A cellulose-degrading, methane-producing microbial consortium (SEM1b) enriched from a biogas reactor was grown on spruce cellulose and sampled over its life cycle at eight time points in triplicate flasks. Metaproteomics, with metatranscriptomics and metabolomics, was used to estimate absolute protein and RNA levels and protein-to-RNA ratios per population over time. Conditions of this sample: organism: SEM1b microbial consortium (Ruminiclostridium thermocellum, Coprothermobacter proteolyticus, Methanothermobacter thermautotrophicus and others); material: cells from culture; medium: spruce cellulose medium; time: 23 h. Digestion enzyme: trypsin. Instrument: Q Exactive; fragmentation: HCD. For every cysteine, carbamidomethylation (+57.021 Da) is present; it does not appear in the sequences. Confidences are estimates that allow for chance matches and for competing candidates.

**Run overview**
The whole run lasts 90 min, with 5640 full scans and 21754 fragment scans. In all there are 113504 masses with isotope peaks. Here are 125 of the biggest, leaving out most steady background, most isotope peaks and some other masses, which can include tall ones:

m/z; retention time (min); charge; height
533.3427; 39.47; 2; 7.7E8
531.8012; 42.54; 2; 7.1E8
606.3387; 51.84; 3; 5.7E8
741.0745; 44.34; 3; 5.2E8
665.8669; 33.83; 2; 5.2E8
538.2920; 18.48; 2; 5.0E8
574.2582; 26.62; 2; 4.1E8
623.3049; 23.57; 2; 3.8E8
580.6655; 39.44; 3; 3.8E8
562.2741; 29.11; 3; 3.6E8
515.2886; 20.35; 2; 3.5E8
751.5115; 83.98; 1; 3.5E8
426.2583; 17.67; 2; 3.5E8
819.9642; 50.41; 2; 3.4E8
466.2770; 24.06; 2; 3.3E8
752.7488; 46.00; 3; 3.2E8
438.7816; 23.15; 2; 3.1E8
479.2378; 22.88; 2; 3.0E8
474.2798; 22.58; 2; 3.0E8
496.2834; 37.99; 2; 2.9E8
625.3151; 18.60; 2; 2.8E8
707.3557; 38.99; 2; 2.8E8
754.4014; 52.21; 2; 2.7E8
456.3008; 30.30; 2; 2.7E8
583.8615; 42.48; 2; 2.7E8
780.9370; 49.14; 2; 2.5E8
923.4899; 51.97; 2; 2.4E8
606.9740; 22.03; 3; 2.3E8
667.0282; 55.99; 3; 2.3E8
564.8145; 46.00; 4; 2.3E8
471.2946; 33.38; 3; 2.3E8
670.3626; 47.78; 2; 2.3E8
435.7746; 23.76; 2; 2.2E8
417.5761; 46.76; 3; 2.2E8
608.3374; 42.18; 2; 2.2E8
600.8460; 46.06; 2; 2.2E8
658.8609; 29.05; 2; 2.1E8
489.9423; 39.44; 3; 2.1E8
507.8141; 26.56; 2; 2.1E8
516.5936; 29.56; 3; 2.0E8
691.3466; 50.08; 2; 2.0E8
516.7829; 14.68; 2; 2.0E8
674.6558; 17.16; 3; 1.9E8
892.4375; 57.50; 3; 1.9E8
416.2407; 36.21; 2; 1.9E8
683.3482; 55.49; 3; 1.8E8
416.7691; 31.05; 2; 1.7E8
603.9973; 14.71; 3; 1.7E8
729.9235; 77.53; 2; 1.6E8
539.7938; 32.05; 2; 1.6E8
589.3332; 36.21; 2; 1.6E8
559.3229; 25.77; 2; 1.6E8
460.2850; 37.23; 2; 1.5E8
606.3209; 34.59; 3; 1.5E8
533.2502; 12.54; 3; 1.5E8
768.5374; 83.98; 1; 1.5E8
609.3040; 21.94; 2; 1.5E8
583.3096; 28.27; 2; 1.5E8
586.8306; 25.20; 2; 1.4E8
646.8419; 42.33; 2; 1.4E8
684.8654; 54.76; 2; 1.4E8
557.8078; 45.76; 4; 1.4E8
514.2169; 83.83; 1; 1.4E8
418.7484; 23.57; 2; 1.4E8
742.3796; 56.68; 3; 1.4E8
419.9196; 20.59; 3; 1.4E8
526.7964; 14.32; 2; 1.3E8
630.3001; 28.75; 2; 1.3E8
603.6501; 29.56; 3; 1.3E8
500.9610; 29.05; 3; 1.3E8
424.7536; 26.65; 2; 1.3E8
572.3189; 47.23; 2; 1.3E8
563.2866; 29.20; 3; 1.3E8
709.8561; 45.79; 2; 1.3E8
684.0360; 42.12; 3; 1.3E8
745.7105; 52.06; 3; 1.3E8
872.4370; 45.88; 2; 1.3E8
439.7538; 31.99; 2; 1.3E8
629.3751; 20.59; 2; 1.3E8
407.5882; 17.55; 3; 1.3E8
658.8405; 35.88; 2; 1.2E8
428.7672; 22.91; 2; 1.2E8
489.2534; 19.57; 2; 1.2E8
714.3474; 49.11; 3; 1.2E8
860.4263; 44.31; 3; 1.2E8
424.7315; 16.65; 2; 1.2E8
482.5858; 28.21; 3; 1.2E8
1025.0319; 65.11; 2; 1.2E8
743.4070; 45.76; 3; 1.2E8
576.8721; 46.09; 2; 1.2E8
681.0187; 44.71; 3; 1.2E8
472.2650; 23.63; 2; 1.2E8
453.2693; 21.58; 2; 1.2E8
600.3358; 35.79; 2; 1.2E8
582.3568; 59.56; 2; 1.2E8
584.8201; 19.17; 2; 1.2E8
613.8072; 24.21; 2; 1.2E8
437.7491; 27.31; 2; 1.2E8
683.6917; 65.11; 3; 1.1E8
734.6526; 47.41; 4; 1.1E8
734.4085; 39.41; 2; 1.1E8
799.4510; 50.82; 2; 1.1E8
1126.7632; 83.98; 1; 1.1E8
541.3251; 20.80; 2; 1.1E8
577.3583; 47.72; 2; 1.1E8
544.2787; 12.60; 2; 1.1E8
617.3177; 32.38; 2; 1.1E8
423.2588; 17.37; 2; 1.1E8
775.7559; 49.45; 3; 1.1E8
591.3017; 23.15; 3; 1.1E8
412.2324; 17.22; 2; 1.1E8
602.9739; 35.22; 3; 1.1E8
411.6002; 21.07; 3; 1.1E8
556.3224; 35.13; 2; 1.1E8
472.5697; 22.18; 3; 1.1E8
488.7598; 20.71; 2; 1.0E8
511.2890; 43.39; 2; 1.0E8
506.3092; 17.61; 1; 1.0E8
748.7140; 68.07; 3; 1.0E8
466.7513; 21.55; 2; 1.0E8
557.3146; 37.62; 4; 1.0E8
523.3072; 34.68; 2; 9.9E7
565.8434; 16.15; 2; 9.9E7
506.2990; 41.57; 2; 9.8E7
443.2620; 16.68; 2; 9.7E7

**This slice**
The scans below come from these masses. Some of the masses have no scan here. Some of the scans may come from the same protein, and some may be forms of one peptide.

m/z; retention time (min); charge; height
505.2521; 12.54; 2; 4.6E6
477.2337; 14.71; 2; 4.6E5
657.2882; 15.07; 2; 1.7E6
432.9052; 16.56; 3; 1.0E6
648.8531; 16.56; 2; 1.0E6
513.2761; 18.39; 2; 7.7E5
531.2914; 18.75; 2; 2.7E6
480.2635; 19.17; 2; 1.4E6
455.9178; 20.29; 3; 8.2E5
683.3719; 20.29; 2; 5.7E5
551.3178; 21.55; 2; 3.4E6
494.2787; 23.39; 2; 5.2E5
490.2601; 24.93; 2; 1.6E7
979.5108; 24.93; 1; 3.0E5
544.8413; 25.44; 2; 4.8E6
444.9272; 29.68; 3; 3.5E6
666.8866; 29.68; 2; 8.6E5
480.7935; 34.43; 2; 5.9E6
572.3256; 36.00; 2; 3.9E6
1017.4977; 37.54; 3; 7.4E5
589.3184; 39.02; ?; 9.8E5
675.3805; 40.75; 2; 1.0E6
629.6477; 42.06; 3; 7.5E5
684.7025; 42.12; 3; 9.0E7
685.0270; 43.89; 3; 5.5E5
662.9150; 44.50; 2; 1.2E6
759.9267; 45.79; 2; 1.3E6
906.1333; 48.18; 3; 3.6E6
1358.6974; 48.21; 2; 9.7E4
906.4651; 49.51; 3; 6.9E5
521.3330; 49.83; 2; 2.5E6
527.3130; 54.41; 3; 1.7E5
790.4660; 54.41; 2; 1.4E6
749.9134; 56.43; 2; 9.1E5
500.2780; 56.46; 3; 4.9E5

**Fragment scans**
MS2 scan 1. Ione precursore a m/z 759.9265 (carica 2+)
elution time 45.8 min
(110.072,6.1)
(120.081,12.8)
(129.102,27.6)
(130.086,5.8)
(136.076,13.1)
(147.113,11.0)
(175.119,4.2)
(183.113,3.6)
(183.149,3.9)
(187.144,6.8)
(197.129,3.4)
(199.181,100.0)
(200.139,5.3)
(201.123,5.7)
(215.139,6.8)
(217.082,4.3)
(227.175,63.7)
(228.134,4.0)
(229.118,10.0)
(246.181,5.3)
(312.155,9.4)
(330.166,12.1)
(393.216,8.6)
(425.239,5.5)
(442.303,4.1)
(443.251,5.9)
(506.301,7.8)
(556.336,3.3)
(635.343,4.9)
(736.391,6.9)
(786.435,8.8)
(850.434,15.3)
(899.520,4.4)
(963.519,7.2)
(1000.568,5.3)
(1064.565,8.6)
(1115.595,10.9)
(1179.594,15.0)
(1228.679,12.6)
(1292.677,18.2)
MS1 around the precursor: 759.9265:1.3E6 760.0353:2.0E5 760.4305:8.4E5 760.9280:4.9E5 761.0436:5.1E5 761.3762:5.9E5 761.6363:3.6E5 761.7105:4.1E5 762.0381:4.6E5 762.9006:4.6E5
Annotated peaks: 147.11 y1, 246.18 y2, 393.22 y3, 506.30 y4, 635.34 y5, 736.39 y6, 850.43 y7, 963.52 y8, 1064.57 y9, 1179.59 y10, 1292.68 y11, 227.18 b2, 556.34 b5, 129.10 y1-H2O, 130.09 y1-NH3, 442.30 y4-CH4SO, 786.44 y7-CH4SO, 899.52 y8-CH4SO, 1000.57 y9-CH4SO, 1115.60 y10-CH4SO, 1228.68 y11-CH4SO, 199.18 a2, 187.14 internal TL-CO, 197.13 internal TL-H2O, 200.14 internal LN-CO, 201.12 internal ID-CO, 215.14 internal TL, 217.08 internal DT, 228.13 internal LN, 229.12 internal ID, 312.16 internal IDT-H2O, 330.17 internal IDT, 443.25 internal IIDT
Rank 1: IIIDTLNTELM[Oxidation]VK (prob. 0.99)

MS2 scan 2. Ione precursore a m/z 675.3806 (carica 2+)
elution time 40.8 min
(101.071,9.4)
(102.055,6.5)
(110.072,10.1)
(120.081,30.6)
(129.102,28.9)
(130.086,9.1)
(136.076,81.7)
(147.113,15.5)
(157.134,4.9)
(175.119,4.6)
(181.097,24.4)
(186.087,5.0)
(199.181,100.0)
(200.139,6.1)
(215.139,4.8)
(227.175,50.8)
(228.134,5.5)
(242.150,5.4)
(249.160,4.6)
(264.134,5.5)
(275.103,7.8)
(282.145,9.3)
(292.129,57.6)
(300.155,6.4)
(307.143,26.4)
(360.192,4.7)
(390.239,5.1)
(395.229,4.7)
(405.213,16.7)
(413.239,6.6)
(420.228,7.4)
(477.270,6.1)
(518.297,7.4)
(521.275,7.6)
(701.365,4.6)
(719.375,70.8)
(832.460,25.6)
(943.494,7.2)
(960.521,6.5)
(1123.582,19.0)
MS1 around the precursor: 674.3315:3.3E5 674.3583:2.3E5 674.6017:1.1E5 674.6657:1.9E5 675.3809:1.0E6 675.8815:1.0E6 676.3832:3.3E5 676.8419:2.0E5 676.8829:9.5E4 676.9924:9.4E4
Annotated peaks: 147.11 y1, 307.14 y2, 420.23 y3, 521.28 y4, 719.38 y6, 360.19 y6 2+, 832.46 y7, 960.52 y8, 1123.58 y9, 227.18 b2, 390.24 b3, 518.30 b4, 129.10 y1-H2O, 130.09 y1-NH3, 701.37 y6-H2O, 943.49 y8-NH3, 199.18 a2, 215.14 internal TL, 242.15 internal QL, 264.13 internal YQ-CO, 282.15 internal PTT-H2O, 292.13 internal YQ, 300.16 internal PTT, 405.21 internal IYQ, 413.24 internal LPTT, 101.07 Imm-Q, 136.08 Imm-Y
Rank 1: LIYQLPTTLCK (prob. 0.99)

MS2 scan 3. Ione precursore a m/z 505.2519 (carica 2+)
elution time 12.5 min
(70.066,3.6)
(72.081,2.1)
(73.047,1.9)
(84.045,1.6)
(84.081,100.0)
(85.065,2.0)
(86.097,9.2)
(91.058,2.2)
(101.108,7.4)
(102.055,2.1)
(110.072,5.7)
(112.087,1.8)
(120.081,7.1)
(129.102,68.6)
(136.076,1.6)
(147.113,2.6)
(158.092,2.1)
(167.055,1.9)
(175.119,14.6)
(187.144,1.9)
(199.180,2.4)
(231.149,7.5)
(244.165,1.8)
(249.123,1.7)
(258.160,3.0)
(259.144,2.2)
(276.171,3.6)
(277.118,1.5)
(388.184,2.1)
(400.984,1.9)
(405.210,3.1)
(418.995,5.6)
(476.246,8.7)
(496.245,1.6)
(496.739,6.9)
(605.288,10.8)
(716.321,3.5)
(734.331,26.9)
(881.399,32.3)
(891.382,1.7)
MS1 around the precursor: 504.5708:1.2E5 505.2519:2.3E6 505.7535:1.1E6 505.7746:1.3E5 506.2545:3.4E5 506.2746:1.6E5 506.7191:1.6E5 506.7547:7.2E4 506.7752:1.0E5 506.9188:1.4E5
Annotated peaks: 175.12 y1, 476.25 y4, 734.33 y6, 881.40 y7, 276.17 b2, 405.21 b3, 605.29 b5, 158.09 y1-NH3, 716.32 y6-H2O, 258.16 b2-H2O, 259.14 b2-NH3, 388.18 b3-NH3, 101.11 a1, 496.25 precursor-H2O 2+, 496.74 precursor-NH3 2+, 84.05 Imm-E-H2O, 84.08 Imm-K-NH3, 102.06 Imm-E, 112.09 Imm-R-NH3, 120.08 Imm-F
Rank 1: KFEEATER (prob. 0.99)

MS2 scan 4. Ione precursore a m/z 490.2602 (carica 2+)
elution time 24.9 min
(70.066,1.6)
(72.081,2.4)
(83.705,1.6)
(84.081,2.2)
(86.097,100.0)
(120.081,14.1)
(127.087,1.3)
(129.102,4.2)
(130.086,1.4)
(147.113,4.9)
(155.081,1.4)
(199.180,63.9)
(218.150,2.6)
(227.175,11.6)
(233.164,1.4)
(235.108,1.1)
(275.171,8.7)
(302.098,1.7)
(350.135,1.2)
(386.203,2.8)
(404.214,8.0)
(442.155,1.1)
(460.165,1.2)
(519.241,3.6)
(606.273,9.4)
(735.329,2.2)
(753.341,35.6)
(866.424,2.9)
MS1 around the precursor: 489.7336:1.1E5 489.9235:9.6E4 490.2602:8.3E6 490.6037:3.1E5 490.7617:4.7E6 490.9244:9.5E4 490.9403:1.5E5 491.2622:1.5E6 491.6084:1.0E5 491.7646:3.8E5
Annotated peaks: 147.11 y1, 218.15 y2, 275.17 y3, 404.21 y4, 519.24 y5, 606.27 y6, 753.34 y7, 866.42 y8, 227.18 b2, 129.10 y1-H2O, 130.09 y1-NH3, 386.20 y4-H2O, 735.33 y7-H2O, 199.18 a2, 235.11 internal FS, 302.10 internal DEG, 350.14 internal FSD, 84.08 Imm-K-NH3, 86.10 Imm-L/I, 120.08 Imm-F
Rank 1: LIFSDEGAK (prob. 0.99)

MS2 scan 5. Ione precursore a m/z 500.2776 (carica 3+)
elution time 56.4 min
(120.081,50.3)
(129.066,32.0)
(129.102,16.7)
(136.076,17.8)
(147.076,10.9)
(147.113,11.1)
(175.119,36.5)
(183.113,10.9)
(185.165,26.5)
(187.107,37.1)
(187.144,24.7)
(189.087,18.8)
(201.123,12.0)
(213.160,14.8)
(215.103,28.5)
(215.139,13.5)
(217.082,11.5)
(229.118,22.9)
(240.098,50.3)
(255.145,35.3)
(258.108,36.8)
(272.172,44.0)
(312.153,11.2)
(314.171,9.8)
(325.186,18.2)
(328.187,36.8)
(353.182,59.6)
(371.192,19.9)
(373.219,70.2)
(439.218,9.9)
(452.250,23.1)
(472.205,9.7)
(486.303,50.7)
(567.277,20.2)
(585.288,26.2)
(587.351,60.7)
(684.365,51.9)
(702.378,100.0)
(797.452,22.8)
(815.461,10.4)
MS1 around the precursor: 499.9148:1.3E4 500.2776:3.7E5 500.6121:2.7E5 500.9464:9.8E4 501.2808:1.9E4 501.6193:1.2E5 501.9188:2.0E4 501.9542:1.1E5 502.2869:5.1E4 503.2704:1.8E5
Annotated peaks: 175.12 y1, 272.17 y2, 373.22 y3, 486.30 y4, 587.35 y5, 702.38 y6, 815.46 y7, 258.11 b2, 371.19 b3, 585.29 b5, 255.15 y2-NH3, 240.10 b2-H2O, 353.18 b3-H2O, 452.25 b4-H2O, 567.28 b5-H2O, 185.17 internal LV-CO, 187.11 internal VD-CO, 187.14 internal TL-CO, 189.09 internal DT-CO, 201.12 internal LD-CO, 213.16 internal LV, 215.10 internal VD, 215.14 internal TL, 217.08 internal DT, 229.12 internal LD, 314.17 internal VDV, 328.19 internal LVD
Rank 1: EQLVDVLDTLTPR (prob. 0.99)

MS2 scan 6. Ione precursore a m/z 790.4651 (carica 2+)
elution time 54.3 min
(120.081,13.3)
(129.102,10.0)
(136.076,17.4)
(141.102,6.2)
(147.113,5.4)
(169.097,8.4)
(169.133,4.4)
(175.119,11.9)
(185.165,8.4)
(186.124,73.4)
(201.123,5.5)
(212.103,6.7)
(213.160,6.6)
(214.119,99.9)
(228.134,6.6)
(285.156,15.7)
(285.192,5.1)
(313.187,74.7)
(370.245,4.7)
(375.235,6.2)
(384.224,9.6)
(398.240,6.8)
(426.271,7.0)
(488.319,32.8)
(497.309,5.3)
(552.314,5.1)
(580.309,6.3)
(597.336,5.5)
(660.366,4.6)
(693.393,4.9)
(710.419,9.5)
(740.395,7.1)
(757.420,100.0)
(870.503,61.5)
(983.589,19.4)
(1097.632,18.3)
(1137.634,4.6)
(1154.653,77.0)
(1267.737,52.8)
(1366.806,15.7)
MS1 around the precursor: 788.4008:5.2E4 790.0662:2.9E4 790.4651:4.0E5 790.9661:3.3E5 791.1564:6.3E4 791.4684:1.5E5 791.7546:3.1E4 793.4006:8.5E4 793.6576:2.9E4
Annotated peaks: 175.12 y1, 375.24 y3, 488.32 y4, 660.37 y6, 757.42 y7, 870.50 y8, 983.59 y9, 1097.63 y10, 1154.65 y11, 1267.74 y12, 1366.81 y13, 214.12 b2, 313.19 b3, 426.27 b4, 597.34 b6, 710.42 b7, 740.40 y7-NH3, 1137.63 y11-NH3, 580.31 b6-NH3, 693.39 b7-NH3, 186.12 a2, 285.19 a3, 185.17 internal VL-CO, 201.12 internal IS, 213.16 internal VL, 228.13 internal NI, 285.16 internal LGN, 384.22 internal VLGN, 398.24 internal LGNI
Rank 1: NVVLGNILPGDISLR (prob. 0.99)

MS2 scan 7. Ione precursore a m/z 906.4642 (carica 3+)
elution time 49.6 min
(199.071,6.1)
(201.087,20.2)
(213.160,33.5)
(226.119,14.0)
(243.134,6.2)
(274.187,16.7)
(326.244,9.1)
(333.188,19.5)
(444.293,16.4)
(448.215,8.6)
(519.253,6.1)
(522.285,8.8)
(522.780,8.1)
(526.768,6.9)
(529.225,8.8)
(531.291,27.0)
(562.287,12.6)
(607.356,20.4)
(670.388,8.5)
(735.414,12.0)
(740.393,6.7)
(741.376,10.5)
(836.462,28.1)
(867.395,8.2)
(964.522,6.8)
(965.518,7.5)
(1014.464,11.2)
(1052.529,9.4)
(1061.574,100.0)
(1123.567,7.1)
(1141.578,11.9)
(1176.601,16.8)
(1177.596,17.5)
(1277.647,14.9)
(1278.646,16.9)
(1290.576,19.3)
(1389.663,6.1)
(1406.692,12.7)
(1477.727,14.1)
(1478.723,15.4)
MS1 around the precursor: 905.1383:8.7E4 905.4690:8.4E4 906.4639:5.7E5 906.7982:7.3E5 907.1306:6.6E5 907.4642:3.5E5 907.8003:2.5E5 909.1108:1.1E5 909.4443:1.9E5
Annotated peaks: 274.19 y2, 444.29 y4, 607.36 y5, 735.41 y6, 836.46 y7, 964.52 y8, 1061.57 y9, 531.29 y9 2+, 1176.60 y10, 1277.65 y11, 1406.69 y12, 1477.73 y13, 213.16 b2, 326.24 b3, 741.38 b7, 1141.58 b11, 522.29 y9-H2O 2+, 522.78 y9-NH3 2+, 1389.66 y12-NH3, 1052.53 b10-H2O, 1123.57 b11-H2O, 201.09 internal AE, 226.12 internal PQ, 243.13 internal LQ[Deamidated], 965.52 y8 isotope, 1177.60 y10 isotope, 1278.65 y11 isotope, 1478.72 y13 isotope
Rank 1: IVLQ[Deamidated]GNDIESAVAETDPQTQYGIVR (prob. 0.45); IVLQGN[Deamidated]DIESAVAETDPQTQYGIVR (prob. 0.45)
The site of the modification is ambiguous.

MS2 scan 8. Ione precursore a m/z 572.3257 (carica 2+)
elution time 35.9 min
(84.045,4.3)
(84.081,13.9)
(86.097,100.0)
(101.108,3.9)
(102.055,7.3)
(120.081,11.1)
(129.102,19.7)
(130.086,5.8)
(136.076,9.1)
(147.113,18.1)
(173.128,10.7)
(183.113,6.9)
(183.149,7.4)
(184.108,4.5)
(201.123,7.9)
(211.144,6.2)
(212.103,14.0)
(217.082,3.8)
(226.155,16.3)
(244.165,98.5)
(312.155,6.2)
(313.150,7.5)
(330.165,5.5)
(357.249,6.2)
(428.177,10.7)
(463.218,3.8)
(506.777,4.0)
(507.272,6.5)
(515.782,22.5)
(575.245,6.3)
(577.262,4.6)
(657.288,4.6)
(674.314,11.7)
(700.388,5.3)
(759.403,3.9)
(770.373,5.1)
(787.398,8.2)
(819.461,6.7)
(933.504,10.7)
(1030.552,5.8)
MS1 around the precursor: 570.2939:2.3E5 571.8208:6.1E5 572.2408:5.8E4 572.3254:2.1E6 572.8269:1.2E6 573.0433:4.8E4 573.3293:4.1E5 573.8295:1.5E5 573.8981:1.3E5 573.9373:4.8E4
Annotated peaks: 147.11 y1, 244.17 y2, 357.25 y3, 819.46 y7, 933.50 y8, 1030.55 y9, 515.78 y9 2+, 211.14 b2, 787.40 b7, 129.10 y1-H2O, 130.09 y1-NH3, 226.16 y2-H2O, 506.78 y9-H2O 2+, 507.27 y9-NH3 2+, 770.37 b7-NH3, 183.15 a2, 759.40 a7, 184.11 internal PN-CO, 212.10 internal PN, 217.08 internal TD, 313.15 internal PNT, 428.18 internal PNTD, 463.22 internal TDFV, 575.25 internal PNTDF, 674.31 internal PNTDFV, 84.08 Imm-K-NH3, 86.10 Imm-L/I, 101.11 Imm-K, 120.08 Imm-F
Rank 1: IPNTDFVIPK (prob. 0.99)

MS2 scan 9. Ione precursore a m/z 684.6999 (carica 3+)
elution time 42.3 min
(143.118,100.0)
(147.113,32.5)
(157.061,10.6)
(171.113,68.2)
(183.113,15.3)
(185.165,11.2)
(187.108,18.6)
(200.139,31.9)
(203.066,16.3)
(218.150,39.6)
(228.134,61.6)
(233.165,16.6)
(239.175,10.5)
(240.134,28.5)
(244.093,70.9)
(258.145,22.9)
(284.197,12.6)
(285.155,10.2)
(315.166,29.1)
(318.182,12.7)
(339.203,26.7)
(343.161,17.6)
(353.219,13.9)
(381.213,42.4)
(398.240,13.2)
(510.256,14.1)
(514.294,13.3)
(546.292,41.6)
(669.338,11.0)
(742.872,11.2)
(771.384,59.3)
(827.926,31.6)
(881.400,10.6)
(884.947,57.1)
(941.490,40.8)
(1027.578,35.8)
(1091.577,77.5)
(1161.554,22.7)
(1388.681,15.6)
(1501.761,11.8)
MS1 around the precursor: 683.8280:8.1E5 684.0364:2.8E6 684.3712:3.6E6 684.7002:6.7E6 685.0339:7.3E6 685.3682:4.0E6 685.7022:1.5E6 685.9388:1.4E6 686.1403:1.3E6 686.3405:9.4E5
Annotated peaks: 147.11 y1, 218.15 y2, 381.21 y3, 510.26 y4, 669.34 y11 2+, 742.87 y12 2+, 771.38 y13 2+, 827.93 y14 2+, 884.95 y15 2+, 941.49 y16 2+, 171.11 b2, 284.20 b3, 398.24 b4, 200.14 y2-H2O, 143.12 a2, 228.13 internal IN, 244.09 internal NE, 285.16 internal NLG, 318.18 internal LGF
Rank 1: AVINLGFIDRNESIEYAK (prob. 0.99)

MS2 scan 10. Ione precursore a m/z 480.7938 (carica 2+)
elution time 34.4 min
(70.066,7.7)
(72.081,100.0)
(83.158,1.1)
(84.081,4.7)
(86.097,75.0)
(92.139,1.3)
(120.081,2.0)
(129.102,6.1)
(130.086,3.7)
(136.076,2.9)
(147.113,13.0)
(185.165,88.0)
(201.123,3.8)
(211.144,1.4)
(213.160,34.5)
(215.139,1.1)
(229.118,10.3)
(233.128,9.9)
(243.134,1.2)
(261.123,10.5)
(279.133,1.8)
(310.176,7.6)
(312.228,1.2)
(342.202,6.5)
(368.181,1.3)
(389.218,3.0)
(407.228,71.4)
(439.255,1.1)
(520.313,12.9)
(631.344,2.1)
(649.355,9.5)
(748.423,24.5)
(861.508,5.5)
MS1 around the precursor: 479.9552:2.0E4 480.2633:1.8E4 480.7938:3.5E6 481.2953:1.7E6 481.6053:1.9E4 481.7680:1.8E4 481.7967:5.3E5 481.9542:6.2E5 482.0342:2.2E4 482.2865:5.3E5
Annotated peaks: 147.11 y1, 310.18 y2, 407.23 y3, 520.31 y4, 649.36 y5, 748.42 y6, 861.51 y7, 213.16 b2, 312.23 b3, 129.10 y1-H2O, 130.09 y1-NH3, 389.22 y3-H2O, 631.34 y5-H2O, 185.17 a2, 201.12 internal VE-CO, 211.14 internal IP, 215.14 internal EI-CO, 229.12 internal VE, 233.13 internal PY-CO, 243.13 internal EI, 261.12 internal PY, 342.20 internal LVE, 439.26 internal VEIP, 70.07 Imm-P, 72.08 Imm-V, 84.08 Imm-K-NH3, 86.10 Imm-L/I, 136.08 Imm-Y
Rank 1: VLVEIPYK (prob. 0.99)

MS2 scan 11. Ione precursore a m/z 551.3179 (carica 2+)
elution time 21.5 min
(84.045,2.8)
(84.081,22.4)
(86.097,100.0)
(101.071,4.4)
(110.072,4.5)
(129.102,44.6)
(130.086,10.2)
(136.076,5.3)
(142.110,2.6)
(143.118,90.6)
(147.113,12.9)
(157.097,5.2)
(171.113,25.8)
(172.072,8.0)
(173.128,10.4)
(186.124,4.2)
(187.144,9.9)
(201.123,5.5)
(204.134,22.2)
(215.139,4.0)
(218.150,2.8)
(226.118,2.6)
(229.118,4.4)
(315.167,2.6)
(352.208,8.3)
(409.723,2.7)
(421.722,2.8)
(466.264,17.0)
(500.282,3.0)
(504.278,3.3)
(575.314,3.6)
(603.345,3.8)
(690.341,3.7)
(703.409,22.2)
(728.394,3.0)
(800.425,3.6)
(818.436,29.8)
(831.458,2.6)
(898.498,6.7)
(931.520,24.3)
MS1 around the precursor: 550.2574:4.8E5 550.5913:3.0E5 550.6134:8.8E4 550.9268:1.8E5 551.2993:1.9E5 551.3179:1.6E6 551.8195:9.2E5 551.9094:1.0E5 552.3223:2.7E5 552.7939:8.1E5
Annotated peaks: 147.11 y1, 204.13 y2, 703.41 y6, 352.21 y6 2+, 818.44 y7, 409.72 y7 2+, 931.52 y8, 466.26 y8 2+, 171.11 b2, 898.50 b8, 129.10 y1-H2O, 130.09 y1-NH3, 186.12 y2-H2O, 315.17 y3-H2O, 800.43 y7-H2O, 143.12 a2, 201.12 internal ID-CO, 229.12 internal ID, 500.28 internal TRLE, 84.05 Imm-E-H2O, 84.08 Imm-K-NH3, 86.10 Imm-L/I
Rank 1: GIIDTRLEGK (prob. 0.99)

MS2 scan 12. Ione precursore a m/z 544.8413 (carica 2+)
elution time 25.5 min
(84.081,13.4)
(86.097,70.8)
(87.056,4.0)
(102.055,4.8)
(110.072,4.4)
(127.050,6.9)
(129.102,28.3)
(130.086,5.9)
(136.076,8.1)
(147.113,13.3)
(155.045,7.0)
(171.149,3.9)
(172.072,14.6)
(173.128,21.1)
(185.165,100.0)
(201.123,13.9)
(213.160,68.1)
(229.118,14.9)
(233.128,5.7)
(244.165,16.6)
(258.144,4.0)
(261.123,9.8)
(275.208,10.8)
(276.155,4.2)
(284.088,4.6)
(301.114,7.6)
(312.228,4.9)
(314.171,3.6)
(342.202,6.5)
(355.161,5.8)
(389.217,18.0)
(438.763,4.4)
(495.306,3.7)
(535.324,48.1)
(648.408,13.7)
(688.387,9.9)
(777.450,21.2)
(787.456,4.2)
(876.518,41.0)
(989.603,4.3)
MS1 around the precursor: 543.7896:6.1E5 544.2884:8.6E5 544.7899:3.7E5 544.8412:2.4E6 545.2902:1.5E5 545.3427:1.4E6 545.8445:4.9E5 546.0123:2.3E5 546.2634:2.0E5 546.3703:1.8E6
Compared with scan 10, this peptide measures about 128.10 Da heavier. Recurring here: that scan's b2, b3 and y1. Shifted by that mass: that scan's y3 to 535.32 (y4 here), y4 to 648.41 (y5 here), y5 to 777.45 (y6 here), y6 to 876.52 (y7 here), y7 to 989.60 (y8 here).
Annotated peaks: 147.11 y1, 275.21 y2, 535.32 y4, 648.41 y5, 777.45 y6, 876.52 y7, 438.76 y7 2+, 989.60 y8, 495.31 y8 2+, 213.16 b2, 312.23 b3, 129.10 y1-H2O, 130.09 y1-NH3, 185.17 a2, 201.12 internal VE-CO, 229.12 internal VE, 233.13 internal PY-CO, 261.12 internal PY, 342.20 internal LVE, 389.22 internal PYK, 84.08 Imm-K-NH3, 86.10 Imm-L/I, 102.06 Imm-E, 136.08 Imm-Y
Rank 1: VLVEIPYKK (prob. 0.99)

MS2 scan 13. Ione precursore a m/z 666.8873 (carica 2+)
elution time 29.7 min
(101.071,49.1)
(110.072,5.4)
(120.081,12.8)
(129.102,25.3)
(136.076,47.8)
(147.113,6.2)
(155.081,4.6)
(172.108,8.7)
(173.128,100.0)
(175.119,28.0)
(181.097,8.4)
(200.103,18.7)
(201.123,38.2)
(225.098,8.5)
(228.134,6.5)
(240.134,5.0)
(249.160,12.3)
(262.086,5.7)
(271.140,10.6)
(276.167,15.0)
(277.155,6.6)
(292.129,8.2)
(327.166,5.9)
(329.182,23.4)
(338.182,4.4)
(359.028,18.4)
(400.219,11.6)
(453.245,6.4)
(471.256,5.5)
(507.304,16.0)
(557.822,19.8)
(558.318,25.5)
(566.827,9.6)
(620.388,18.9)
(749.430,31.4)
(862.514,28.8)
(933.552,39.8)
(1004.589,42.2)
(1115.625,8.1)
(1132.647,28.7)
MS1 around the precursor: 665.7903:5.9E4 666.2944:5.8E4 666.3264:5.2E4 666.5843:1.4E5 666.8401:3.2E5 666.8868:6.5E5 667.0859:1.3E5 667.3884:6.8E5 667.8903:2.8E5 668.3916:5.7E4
Annotated peaks: 175.12 y1, 507.30 y4, 620.39 y5, 749.43 y6, 862.51 y7, 933.55 y8, 1004.59 y9, 1132.65 y10, 566.83 y10 2+, 201.12 b2, 329.18 b3, 400.22 b4, 471.26 b5, 1115.63 y10-NH3, 557.82 y10-H2O 2+, 558.32 y10-NH3 2+, 453.25 b5-H2O, 173.13 a2, 172.11 internal QA-CO, 200.10 internal QA, 228.13 internal VQ, 271.14 internal QAA, 101.07 Imm-Q, 120.08 Imm-F
Rank 1: TVQAAIELGFKR (prob. 0.99)

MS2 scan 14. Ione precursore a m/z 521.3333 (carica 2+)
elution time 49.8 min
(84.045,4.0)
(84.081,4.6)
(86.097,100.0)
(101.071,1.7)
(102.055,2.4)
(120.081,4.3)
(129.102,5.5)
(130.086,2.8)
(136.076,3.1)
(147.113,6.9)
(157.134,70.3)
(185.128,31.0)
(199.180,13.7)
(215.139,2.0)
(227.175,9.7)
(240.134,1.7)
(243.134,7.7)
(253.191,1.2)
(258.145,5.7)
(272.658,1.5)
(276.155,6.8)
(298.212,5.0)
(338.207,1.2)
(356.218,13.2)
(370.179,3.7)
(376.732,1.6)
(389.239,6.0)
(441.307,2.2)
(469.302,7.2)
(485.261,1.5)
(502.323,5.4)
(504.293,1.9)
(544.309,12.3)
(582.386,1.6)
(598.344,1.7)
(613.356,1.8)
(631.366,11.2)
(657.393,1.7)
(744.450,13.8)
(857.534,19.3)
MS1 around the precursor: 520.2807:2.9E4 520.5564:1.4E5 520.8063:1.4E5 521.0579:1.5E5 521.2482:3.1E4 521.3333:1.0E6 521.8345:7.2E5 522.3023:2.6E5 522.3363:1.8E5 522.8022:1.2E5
Annotated peaks: 147.11 y1, 276.16 y2, 389.24 y3, 502.32 y4, 631.37 y5, 744.45 y6, 857.53 y7, 185.13 b2, 298.21 b3, 129.10 y1-H2O, 130.09 y1-NH3, 258.15 y2-H2O, 613.36 y5-H2O, 157.13 a2, 199.18 internal IL-CO, 215.14 internal LE-CO, 227.18 internal IL, 243.13 internal LE, 338.21 internal LLE-H2O, 356.22 internal LLE, 469.30 internal ILLE, 485.26 internal ELIE, 84.05 Imm-E-H2O, 84.08 Imm-K-NH3, 86.10 Imm-L/I, 102.06 Imm-E
Rank 1: AILLELIEK (prob. 0.99)

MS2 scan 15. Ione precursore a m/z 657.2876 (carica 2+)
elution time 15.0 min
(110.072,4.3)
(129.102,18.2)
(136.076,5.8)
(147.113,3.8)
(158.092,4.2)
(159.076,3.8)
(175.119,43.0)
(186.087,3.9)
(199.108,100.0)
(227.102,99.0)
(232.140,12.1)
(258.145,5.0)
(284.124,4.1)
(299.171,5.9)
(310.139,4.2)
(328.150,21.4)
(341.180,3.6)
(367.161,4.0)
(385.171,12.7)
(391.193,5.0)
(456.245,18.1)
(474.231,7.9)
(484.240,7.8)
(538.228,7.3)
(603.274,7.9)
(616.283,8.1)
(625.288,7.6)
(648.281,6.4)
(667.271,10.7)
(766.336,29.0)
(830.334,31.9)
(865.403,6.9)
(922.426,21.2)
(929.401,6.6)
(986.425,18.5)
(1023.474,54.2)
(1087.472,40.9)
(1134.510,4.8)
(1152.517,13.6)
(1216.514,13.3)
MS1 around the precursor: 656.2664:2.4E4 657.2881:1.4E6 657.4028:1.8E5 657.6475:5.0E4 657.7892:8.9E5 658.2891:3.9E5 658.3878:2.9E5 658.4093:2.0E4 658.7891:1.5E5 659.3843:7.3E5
Annotated peaks: 175.12 y1, 391.19 y3, 538.23 y4, 667.27 y5, 830.33 y6, 929.40 y7, 986.43 y8, 1087.47 y9, 1216.51 y10, 227.10 b2, 328.15 b3, 385.17 b4, 484.24 b5, 158.09 y1-NH3, 474.23 y4-CH4SO, 603.27 y5-CH4SO, 766.34 y6-CH4SO, 865.40 y7-CH4SO, 922.43 y8-CH4SO, 1023.47 y9-CH4SO, 1152.52 y10-CH4SO, 310.14 b3-H2O, 367.16 b4-H2O, 199.11 a2, 456.25 a5, 625.29 precursor-CH4SO 2+, 648.28 precursor-H2O 2+, 159.08 internal TG, 258.15 internal TGV, 136.08 Imm-Y
Rank 1: PETGVYEM[Oxidation]TDR (prob. 0.99)

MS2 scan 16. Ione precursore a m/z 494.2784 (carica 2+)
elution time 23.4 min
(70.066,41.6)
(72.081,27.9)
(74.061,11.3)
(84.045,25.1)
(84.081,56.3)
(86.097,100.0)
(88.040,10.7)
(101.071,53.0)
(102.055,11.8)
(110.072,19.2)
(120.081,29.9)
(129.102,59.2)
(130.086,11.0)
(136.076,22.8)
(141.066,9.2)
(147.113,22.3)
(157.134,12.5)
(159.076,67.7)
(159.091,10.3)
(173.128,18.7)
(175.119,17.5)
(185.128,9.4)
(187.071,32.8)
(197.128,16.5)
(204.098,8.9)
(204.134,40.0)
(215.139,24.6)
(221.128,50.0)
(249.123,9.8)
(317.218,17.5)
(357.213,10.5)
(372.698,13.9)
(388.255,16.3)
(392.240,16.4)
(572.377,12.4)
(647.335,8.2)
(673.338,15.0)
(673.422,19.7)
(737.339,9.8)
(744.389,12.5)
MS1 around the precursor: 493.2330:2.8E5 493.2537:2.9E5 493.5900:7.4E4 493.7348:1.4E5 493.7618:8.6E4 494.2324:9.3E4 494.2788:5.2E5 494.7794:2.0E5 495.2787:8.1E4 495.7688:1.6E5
Annotated peaks: 147.11 y1, 204.13 y2, 317.22 y3, 388.26 y4, 572.38 y6, 673.42 y7, 187.07 b2, 129.10 y1-H2O, 130.09 y1-NH3, 392.24 y8-H2O 2+, 88.04 a1, 159.08 a2, 357.21 internal TALA, 74.06 Imm-T, 84.05 Imm-Q-NH3, 84.08 Imm-K-NH3, 86.10 Imm-L/I, 101.07 Imm-Q
Rank 1: DAQTALAIGK (prob. 0.99)

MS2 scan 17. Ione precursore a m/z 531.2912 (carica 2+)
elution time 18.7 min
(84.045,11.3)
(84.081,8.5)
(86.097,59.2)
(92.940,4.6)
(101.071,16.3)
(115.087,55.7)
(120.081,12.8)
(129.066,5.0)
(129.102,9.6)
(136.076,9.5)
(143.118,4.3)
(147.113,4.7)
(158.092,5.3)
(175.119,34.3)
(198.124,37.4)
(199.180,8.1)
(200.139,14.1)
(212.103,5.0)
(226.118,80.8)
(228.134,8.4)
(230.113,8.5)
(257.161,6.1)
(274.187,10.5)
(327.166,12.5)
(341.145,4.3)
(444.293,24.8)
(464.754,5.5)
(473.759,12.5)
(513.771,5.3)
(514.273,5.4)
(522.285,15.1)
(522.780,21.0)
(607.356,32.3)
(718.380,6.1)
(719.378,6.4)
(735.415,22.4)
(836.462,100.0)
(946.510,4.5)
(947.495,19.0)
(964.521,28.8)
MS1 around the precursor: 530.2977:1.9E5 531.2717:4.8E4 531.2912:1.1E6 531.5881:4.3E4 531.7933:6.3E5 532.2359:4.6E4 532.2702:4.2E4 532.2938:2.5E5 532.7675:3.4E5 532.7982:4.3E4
Annotated peaks: 175.12 y1, 274.19 y2, 444.29 y4, 607.36 y5, 735.42 y6, 836.46 y7, 964.52 y8, 226.12 b2, 327.17 b3, 158.09 y1-NH3, 257.16 y2-NH3, 946.51 y8-H2O, 947.50 y8-NH3, 473.76 y8-H2O 2+, 198.12 a2, 522.29 precursor-H2O 2+, 522.78 precursor-NH3 2+, 212.10 internal QT-H2O, 230.11 internal QT, 84.05 Imm-Q-NH3, 86.10 Imm-L/I, 101.07 Imm-Q, 136.08 Imm-Y
Rank 1: PQTQYGIVR (prob. 0.99)

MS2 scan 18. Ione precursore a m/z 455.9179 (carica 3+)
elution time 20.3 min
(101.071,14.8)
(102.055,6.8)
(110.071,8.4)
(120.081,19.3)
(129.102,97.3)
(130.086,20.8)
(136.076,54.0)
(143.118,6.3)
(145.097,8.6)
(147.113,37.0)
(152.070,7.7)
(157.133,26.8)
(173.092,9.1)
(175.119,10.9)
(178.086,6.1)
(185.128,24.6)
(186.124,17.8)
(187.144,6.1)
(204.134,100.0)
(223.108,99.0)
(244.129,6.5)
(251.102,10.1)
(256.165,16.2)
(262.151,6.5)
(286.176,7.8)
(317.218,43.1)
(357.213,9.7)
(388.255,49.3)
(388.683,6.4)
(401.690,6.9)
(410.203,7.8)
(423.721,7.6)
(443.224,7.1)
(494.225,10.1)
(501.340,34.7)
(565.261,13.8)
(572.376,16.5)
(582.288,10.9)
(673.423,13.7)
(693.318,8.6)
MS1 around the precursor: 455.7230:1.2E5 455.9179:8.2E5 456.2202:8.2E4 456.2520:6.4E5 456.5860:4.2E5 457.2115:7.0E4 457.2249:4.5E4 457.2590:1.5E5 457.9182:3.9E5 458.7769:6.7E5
Against scan 16, this peptide measures about 378.19 Da heavier. Recurring here: that scan's y1, y2, y3, y4, y6 and y7. Shifted by that mass: scan 16's b2 to 565.26 (b5 here).
Annotated peaks: 147.11 y1, 204.13 y2, 317.22 y3, 388.26 y4, 501.34 y5, 572.38 y6, 673.42 y7, 251.10 b2, 494.23 b4, 565.26 b5, 693.32 b6, 129.10 y1-H2O, 130.09 y1-NH3, 186.12 y2-H2O, 388.68 b7-H2O 2+, 223.11 a2, 145.10 internal TA-CO, 157.13 internal AL-CO, 173.09 internal TA, 185.13 internal AL, 244.13 internal KD, 256.17 internal ALA, 286.18 internal TAL, 357.21 internal TALA, 443.22 internal KDAQ, 101.07 Imm-Q, 136.08 Imm-Y
Rank 1: SYKDAQTALAIGK (prob. 0.99)

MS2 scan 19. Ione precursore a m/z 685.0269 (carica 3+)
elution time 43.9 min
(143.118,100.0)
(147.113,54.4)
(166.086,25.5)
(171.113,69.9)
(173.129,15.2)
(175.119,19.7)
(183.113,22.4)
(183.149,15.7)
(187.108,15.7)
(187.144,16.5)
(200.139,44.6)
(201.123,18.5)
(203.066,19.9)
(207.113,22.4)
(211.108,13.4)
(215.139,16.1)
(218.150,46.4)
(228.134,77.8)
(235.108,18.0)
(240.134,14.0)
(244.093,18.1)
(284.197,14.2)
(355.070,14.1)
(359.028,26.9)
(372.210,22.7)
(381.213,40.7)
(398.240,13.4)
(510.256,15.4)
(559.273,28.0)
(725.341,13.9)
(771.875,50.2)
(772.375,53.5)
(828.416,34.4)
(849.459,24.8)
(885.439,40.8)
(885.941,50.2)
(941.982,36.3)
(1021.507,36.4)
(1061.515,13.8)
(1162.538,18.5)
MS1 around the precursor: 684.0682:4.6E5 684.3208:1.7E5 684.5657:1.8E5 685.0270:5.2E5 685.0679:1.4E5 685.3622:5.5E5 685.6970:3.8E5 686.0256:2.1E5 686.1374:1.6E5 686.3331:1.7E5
Against scan 9, the neutral mass is about 0.98 Da heavier. Shared peaks include that scan's b2, b3, b4, y1, y2, y3 and y4. Moved by the same mass, divided by the ion's charge: scan 9's y13 2+ to 771.88, y14 2+ to 828.42, y15 2+ to 885.44, y16 2+ to 941.98.
Annotated peaks: 147.11 y1, 218.15 y2, 381.21 y3, 510.26 y4, 771.88 y13 2+, 828.42 y14 2+, 885.44 y15 2+, 941.98 y16 2+, 171.11 b2, 284.20 b3, 398.24 b4, 200.14 y2-H2O, 201.12 y2-NH3, 143.12 a2, 207.11 internal YA-CO, 228.13 internal IN, 235.11 internal YA, 772.38 y13 2+ isotope, 885.94 y15 2+ isotope
Rank 1: AVINLGFIDRN[Deamidated]ESIEYAK (prob. 0.80)

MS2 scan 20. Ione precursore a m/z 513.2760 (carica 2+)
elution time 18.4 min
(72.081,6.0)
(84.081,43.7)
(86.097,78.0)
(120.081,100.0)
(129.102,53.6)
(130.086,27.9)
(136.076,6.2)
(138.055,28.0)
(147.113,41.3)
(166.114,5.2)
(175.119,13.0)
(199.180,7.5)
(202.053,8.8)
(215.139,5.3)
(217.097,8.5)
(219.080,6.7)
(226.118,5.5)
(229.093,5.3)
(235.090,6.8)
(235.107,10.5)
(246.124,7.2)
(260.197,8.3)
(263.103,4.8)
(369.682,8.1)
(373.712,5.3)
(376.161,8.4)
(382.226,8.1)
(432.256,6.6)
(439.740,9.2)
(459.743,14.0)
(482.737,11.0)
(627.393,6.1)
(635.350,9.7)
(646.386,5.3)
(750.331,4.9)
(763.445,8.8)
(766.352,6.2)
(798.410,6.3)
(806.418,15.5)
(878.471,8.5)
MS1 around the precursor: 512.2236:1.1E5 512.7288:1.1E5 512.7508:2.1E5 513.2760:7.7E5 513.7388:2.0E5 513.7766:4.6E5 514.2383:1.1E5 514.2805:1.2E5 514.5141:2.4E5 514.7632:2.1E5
Annotated peaks: 147.11 y1, 260.20 y2, 635.35 y5, 763.45 y6, 382.23 y6 2+, 878.47 y7, 439.74 y7 2+, 263.10 b2, 766.35 b6, 129.10 y1-H2O, 130.09 y1-NH3, 373.71 y6-NH3 2+, 235.11 a2, 229.09 internal NN, 376.16 internal NNF, 84.08 Imm-K-NH3, 86.10 Imm-L/I, 120.08 Imm-F
Rank 1: FDKNNFIK (prob. 0.99)

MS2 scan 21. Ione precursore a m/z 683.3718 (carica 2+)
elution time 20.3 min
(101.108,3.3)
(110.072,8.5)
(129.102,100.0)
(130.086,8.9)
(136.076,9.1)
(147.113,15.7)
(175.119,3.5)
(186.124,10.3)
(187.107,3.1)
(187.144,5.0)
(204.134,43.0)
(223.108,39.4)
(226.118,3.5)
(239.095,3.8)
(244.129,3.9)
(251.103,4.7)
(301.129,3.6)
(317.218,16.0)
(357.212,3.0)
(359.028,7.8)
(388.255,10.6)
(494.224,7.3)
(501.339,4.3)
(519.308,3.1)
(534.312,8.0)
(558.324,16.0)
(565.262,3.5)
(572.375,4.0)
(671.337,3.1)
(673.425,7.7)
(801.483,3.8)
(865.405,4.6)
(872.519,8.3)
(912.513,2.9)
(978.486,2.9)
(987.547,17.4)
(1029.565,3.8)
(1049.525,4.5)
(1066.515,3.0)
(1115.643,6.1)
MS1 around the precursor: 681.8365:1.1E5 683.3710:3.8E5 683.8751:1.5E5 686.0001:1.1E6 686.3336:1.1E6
Same neutral mass as scan 18, in a different charge state and at about the same time. Shared peaks include scan 18's b5, y1, y2, y3, y4, y5, y6 and y7.
Annotated peaks: 147.11 y1, 204.13 y2, 317.22 y3, 388.26 y4, 501.34 y5, 572.38 y6, 673.43 y7, 801.48 y8, 872.52 y9, 987.55 y10, 1115.64 y11, 558.32 y11 2+, 251.10 b2, 494.22 b4, 565.26 b5, 865.41 b8, 978.49 b9, 1049.53 b10, 129.10 y1-H2O, 130.09 y1-NH3, 186.12 y2-H2O, 187.11 y2-NH3, 223.11 a2, 244.13 internal KD, 357.21 internal TALA, 101.11 Imm-K, 136.08 Imm-Y
Rank 1: SYKDAQTALAIGK (prob. 0.99)

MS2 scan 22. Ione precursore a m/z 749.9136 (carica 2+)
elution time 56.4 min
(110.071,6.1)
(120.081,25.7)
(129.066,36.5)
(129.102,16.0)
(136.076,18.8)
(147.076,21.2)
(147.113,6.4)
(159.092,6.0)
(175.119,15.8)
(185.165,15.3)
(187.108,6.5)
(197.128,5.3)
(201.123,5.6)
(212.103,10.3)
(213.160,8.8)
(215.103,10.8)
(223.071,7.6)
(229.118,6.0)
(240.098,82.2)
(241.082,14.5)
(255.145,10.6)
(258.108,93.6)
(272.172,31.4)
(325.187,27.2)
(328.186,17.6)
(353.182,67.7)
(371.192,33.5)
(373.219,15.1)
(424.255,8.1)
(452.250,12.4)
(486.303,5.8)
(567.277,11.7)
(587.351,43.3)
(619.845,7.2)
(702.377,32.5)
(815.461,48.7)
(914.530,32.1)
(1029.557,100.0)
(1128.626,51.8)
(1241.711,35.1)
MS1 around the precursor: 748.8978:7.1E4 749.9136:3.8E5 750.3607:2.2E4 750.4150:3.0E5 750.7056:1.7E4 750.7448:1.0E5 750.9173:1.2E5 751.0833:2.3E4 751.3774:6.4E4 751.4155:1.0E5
The same neutral mass as scan 5, at another charge and at about the same time. Shared peaks include scan 5's b3, y1, y2, y3, y4, y5, y6 and y7.
Annotated peaks: 175.12 y1, 272.17 y2, 373.22 y3, 486.30 y4, 587.35 y5, 702.38 y6, 815.46 y7, 914.53 y8, 1029.56 y9, 1128.63 y10, 1241.71 y11, 258.11 b2, 371.19 b3, 255.15 y2-NH3, 240.10 b2-H2O, 241.08 b2-NH3, 353.18 b3-H2O, 452.25 b4-H2O, 567.28 b5-H2O, 185.17 internal LV-CO, 187.11 internal VD-CO, 201.12 internal LD-CO, 213.16 internal LV, 215.10 internal VD, 229.12 internal LD, 328.19 internal LVD
Rank 1: EQLVDVLDTLTPR (prob. 0.99)

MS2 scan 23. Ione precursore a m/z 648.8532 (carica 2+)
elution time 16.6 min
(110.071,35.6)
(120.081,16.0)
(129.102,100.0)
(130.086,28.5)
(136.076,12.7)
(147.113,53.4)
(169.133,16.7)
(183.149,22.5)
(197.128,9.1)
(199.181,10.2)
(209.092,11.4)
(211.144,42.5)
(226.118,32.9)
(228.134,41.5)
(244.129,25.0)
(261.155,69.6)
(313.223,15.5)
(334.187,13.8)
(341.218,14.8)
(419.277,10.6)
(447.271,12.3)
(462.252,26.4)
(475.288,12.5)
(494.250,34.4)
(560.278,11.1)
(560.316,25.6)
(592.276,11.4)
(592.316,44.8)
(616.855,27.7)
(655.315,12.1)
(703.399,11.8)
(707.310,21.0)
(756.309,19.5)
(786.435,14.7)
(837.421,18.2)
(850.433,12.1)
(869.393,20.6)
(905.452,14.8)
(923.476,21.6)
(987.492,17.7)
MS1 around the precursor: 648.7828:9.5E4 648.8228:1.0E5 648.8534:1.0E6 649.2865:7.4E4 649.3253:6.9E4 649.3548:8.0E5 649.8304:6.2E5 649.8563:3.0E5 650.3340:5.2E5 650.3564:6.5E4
Annotated peaks: 147.11 y1, 261.16 y2, 475.29 y4, 703.40 y6, 850.43 y7, 987.49 y8, 494.25 y8 2+, 592.32 y10 2+, 211.14 b2, 447.27 b4, 129.10 y1-H2O, 130.09 y1-NH3, 244.13 y2-NH3, 786.44 y7-CH4SO, 462.25 y8-CH4SO 2+, 905.45 b8-H2O, 183.15 a2, 419.28 a4, 616.86 precursor-CH4SO 2+, 169.13 internal PV-CO, 197.13 internal PV, 228.13 internal IN, 334.19 internal PVH, 110.07 Imm-H
Rank 1: IPVHM[Oxidation]VETINK (prob. 0.99)

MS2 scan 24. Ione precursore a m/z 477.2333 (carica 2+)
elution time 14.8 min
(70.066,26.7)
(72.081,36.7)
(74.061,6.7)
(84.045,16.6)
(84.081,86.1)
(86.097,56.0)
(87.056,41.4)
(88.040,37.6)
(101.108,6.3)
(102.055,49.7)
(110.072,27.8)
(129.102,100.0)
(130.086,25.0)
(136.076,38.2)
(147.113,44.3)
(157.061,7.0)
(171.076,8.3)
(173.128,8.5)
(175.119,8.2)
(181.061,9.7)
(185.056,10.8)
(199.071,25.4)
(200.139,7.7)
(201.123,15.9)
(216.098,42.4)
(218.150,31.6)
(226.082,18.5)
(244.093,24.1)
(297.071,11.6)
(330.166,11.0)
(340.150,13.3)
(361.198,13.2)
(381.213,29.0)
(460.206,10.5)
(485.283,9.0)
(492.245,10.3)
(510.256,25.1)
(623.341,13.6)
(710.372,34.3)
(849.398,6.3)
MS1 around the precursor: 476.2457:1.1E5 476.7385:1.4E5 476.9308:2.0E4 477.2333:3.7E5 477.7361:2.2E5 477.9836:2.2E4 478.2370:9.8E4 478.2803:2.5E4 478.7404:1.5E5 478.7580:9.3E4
Compared with scan 9, this peptide measures about 1098.63 Da lighter. Shared peaks include that scan's y1, y2, y3 and y4.
Annotated peaks: 147.11 y1, 218.15 y2, 381.21 y3, 510.26 y4, 623.34 y5, 710.37 y6, 244.09 b2, 129.10 y1-H2O, 130.09 y1-NH3, 200.14 y2-H2O, 201.12 y2-NH3, 492.25 y4-H2O, 226.08 b2-H2O, 87.06 a1, 216.10 a2, 330.17 internal ESI, 84.05 Imm-E-H2O, 84.08 Imm-K-NH3, 86.10 Imm-L/I, 101.11 Imm-K, 102.06 Imm-E, 136.08 Imm-Y
Rank 1: NESIEYAK (prob. 0.99)

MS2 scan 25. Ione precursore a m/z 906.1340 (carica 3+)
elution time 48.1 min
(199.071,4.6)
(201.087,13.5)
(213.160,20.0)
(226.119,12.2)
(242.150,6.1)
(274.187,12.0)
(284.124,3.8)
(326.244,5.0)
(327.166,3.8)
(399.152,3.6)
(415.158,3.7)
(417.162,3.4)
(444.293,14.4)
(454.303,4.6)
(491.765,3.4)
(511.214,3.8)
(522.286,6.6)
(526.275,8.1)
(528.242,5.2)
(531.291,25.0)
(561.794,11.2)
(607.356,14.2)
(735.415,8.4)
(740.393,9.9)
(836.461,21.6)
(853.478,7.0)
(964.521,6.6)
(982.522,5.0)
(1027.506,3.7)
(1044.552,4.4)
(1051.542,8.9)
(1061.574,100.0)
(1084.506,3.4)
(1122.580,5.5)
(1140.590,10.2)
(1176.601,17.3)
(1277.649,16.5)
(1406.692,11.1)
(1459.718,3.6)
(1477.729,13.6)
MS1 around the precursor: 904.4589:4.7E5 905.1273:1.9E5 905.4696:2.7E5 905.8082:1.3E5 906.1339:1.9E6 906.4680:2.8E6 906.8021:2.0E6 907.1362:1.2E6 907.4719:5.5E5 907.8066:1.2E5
Compared with scan 17, the neutral mass is about 1654.81 Da heavier. The peaks in common include that scan's y2, y4, y5, y6, y7 and y8.
Annotated peaks: 274.19 y2, 444.29 y4, 607.36 y5, 735.42 y6, 836.46 y7, 964.52 y8, 1061.57 y9, 531.29 y9 2+, 1176.60 y10, 1277.65 y11, 1406.69 y12, 1477.73 y13, 213.16 b2, 326.24 b3, 454.30 b4, 740.39 b7, 853.48 b8, 982.52 b9, 1140.59 b11, 1044.55 y9-NH3, 522.29 y9-H2O 2+, 1459.72 y13-H2O, 1051.54 b10-H2O, 1122.58 b11-H2O, 201.09 internal AE, 226.12 internal PQ, 242.15 internal LQ, 327.17 internal PQT, 415.16 internal QGND, 417.16 internal AETD
Rank 1: IVLQGNDIESAVAETDPQTQYGIVR (prob. 0.99)

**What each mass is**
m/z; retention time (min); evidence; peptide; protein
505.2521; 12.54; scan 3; KFEEATER; secD
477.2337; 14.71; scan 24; NESIEYAK; secD
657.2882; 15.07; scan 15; PETGVYEM[Oxidation]TDR; secD
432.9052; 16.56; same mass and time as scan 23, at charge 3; IPVHM[Oxidation]VETINK; sigA
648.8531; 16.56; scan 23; IPVHM[Oxidation]VETINK; sigA
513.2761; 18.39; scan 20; FDKNNFIK; Transcriptional regulator CdaR (L7VPA1)
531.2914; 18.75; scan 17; PQTQYGIVR; secD
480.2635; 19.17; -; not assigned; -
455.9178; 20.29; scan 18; SYKDAQTALAIGK; Transcriptional regulator CdaR (L7VPA1)
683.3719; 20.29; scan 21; SYKDAQTALAIGK; Transcriptional regulator CdaR (L7VPA1)
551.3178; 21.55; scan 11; GIIDTRLEGK; secD
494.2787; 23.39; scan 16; DAQTALAIGK; Transcriptional regulator CdaR (L7VPA1)
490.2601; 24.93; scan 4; LIFSDEGAK; secD
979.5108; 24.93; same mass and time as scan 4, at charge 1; LIFSDEGAK; secD
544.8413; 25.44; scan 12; VLVEIPYKK; secD
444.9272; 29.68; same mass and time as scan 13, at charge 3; TVQAAIELGFKR; secD
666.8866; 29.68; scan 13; TVQAAIELGFKR; secD
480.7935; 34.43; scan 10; VLVEIPYK; secD
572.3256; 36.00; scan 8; IPNTDFVIPK; secD
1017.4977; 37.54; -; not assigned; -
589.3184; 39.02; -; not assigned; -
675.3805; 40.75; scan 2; LIYQLPTTLCK; Transcriptional regulator CdaR (L7VPA1)
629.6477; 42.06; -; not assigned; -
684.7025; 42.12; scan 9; AVINLGFIDRNESIEYAK; secD
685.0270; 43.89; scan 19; AVINLGFIDRN[Deamidated]ESIEYAK (uncertain); secD, if the peptide is right
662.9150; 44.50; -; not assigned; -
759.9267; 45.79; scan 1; IIIDTLNTELM[Oxidation]VK; Transcriptional regulator CdaR (L7VPA1)
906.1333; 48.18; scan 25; IVLQGNDIESAVAETDPQTQYGIVR; secD
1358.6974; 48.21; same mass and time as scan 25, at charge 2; IVLQGNDIESAVAETDPQTQYGIVR; secD
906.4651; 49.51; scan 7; IVLQ[Deamidated]GNDIESAVAETDPQTQYGIVR (site uncertain); secD
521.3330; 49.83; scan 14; AILLELIEK; sigA
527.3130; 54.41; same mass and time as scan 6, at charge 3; NVVLGNILPGDISLR; Transcriptional regulator CdaR (L7VPA1)
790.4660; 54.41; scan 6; NVVLGNILPGDISLR; Transcriptional regulator CdaR (L7VPA1)
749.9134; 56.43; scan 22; EQLVDVLDTLTPR; sigA
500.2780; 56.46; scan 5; EQLVDVLDTLTPR; sigA

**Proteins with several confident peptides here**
- Scans 1, 2, 6, 16, 18, 20 and 21: 6 peptides of Transcriptional regulator CdaR (Cst_c03590, L7VPA1, Thermoclostridium stercorarium). These scans cover residues 109-131, 203-215, 233-245 and 264-274 of its 360 residues.
- Scans 3, 4, 7, 8, 9, 10, 11, 12, 13, 15, 17, 24 and 25: 12 peptides of Protein translocase subunit SecD (secD, A3DDV9, Acetivibrio thermocellus). These scans cover residues 29-38, 75-84, 100-108, 140-192, 222-239 and 357-368 of its 445 residues. Scan 19 may belong here too.
- Scans 5, 14, 22 and 23: 3 peptides of RNA polymerase sigma factor SigA (sigA, A3DDV0, Acetivibrio thermocellus). These scans cover residues 9-17, 198-208 and 288-300 of its 358 residues.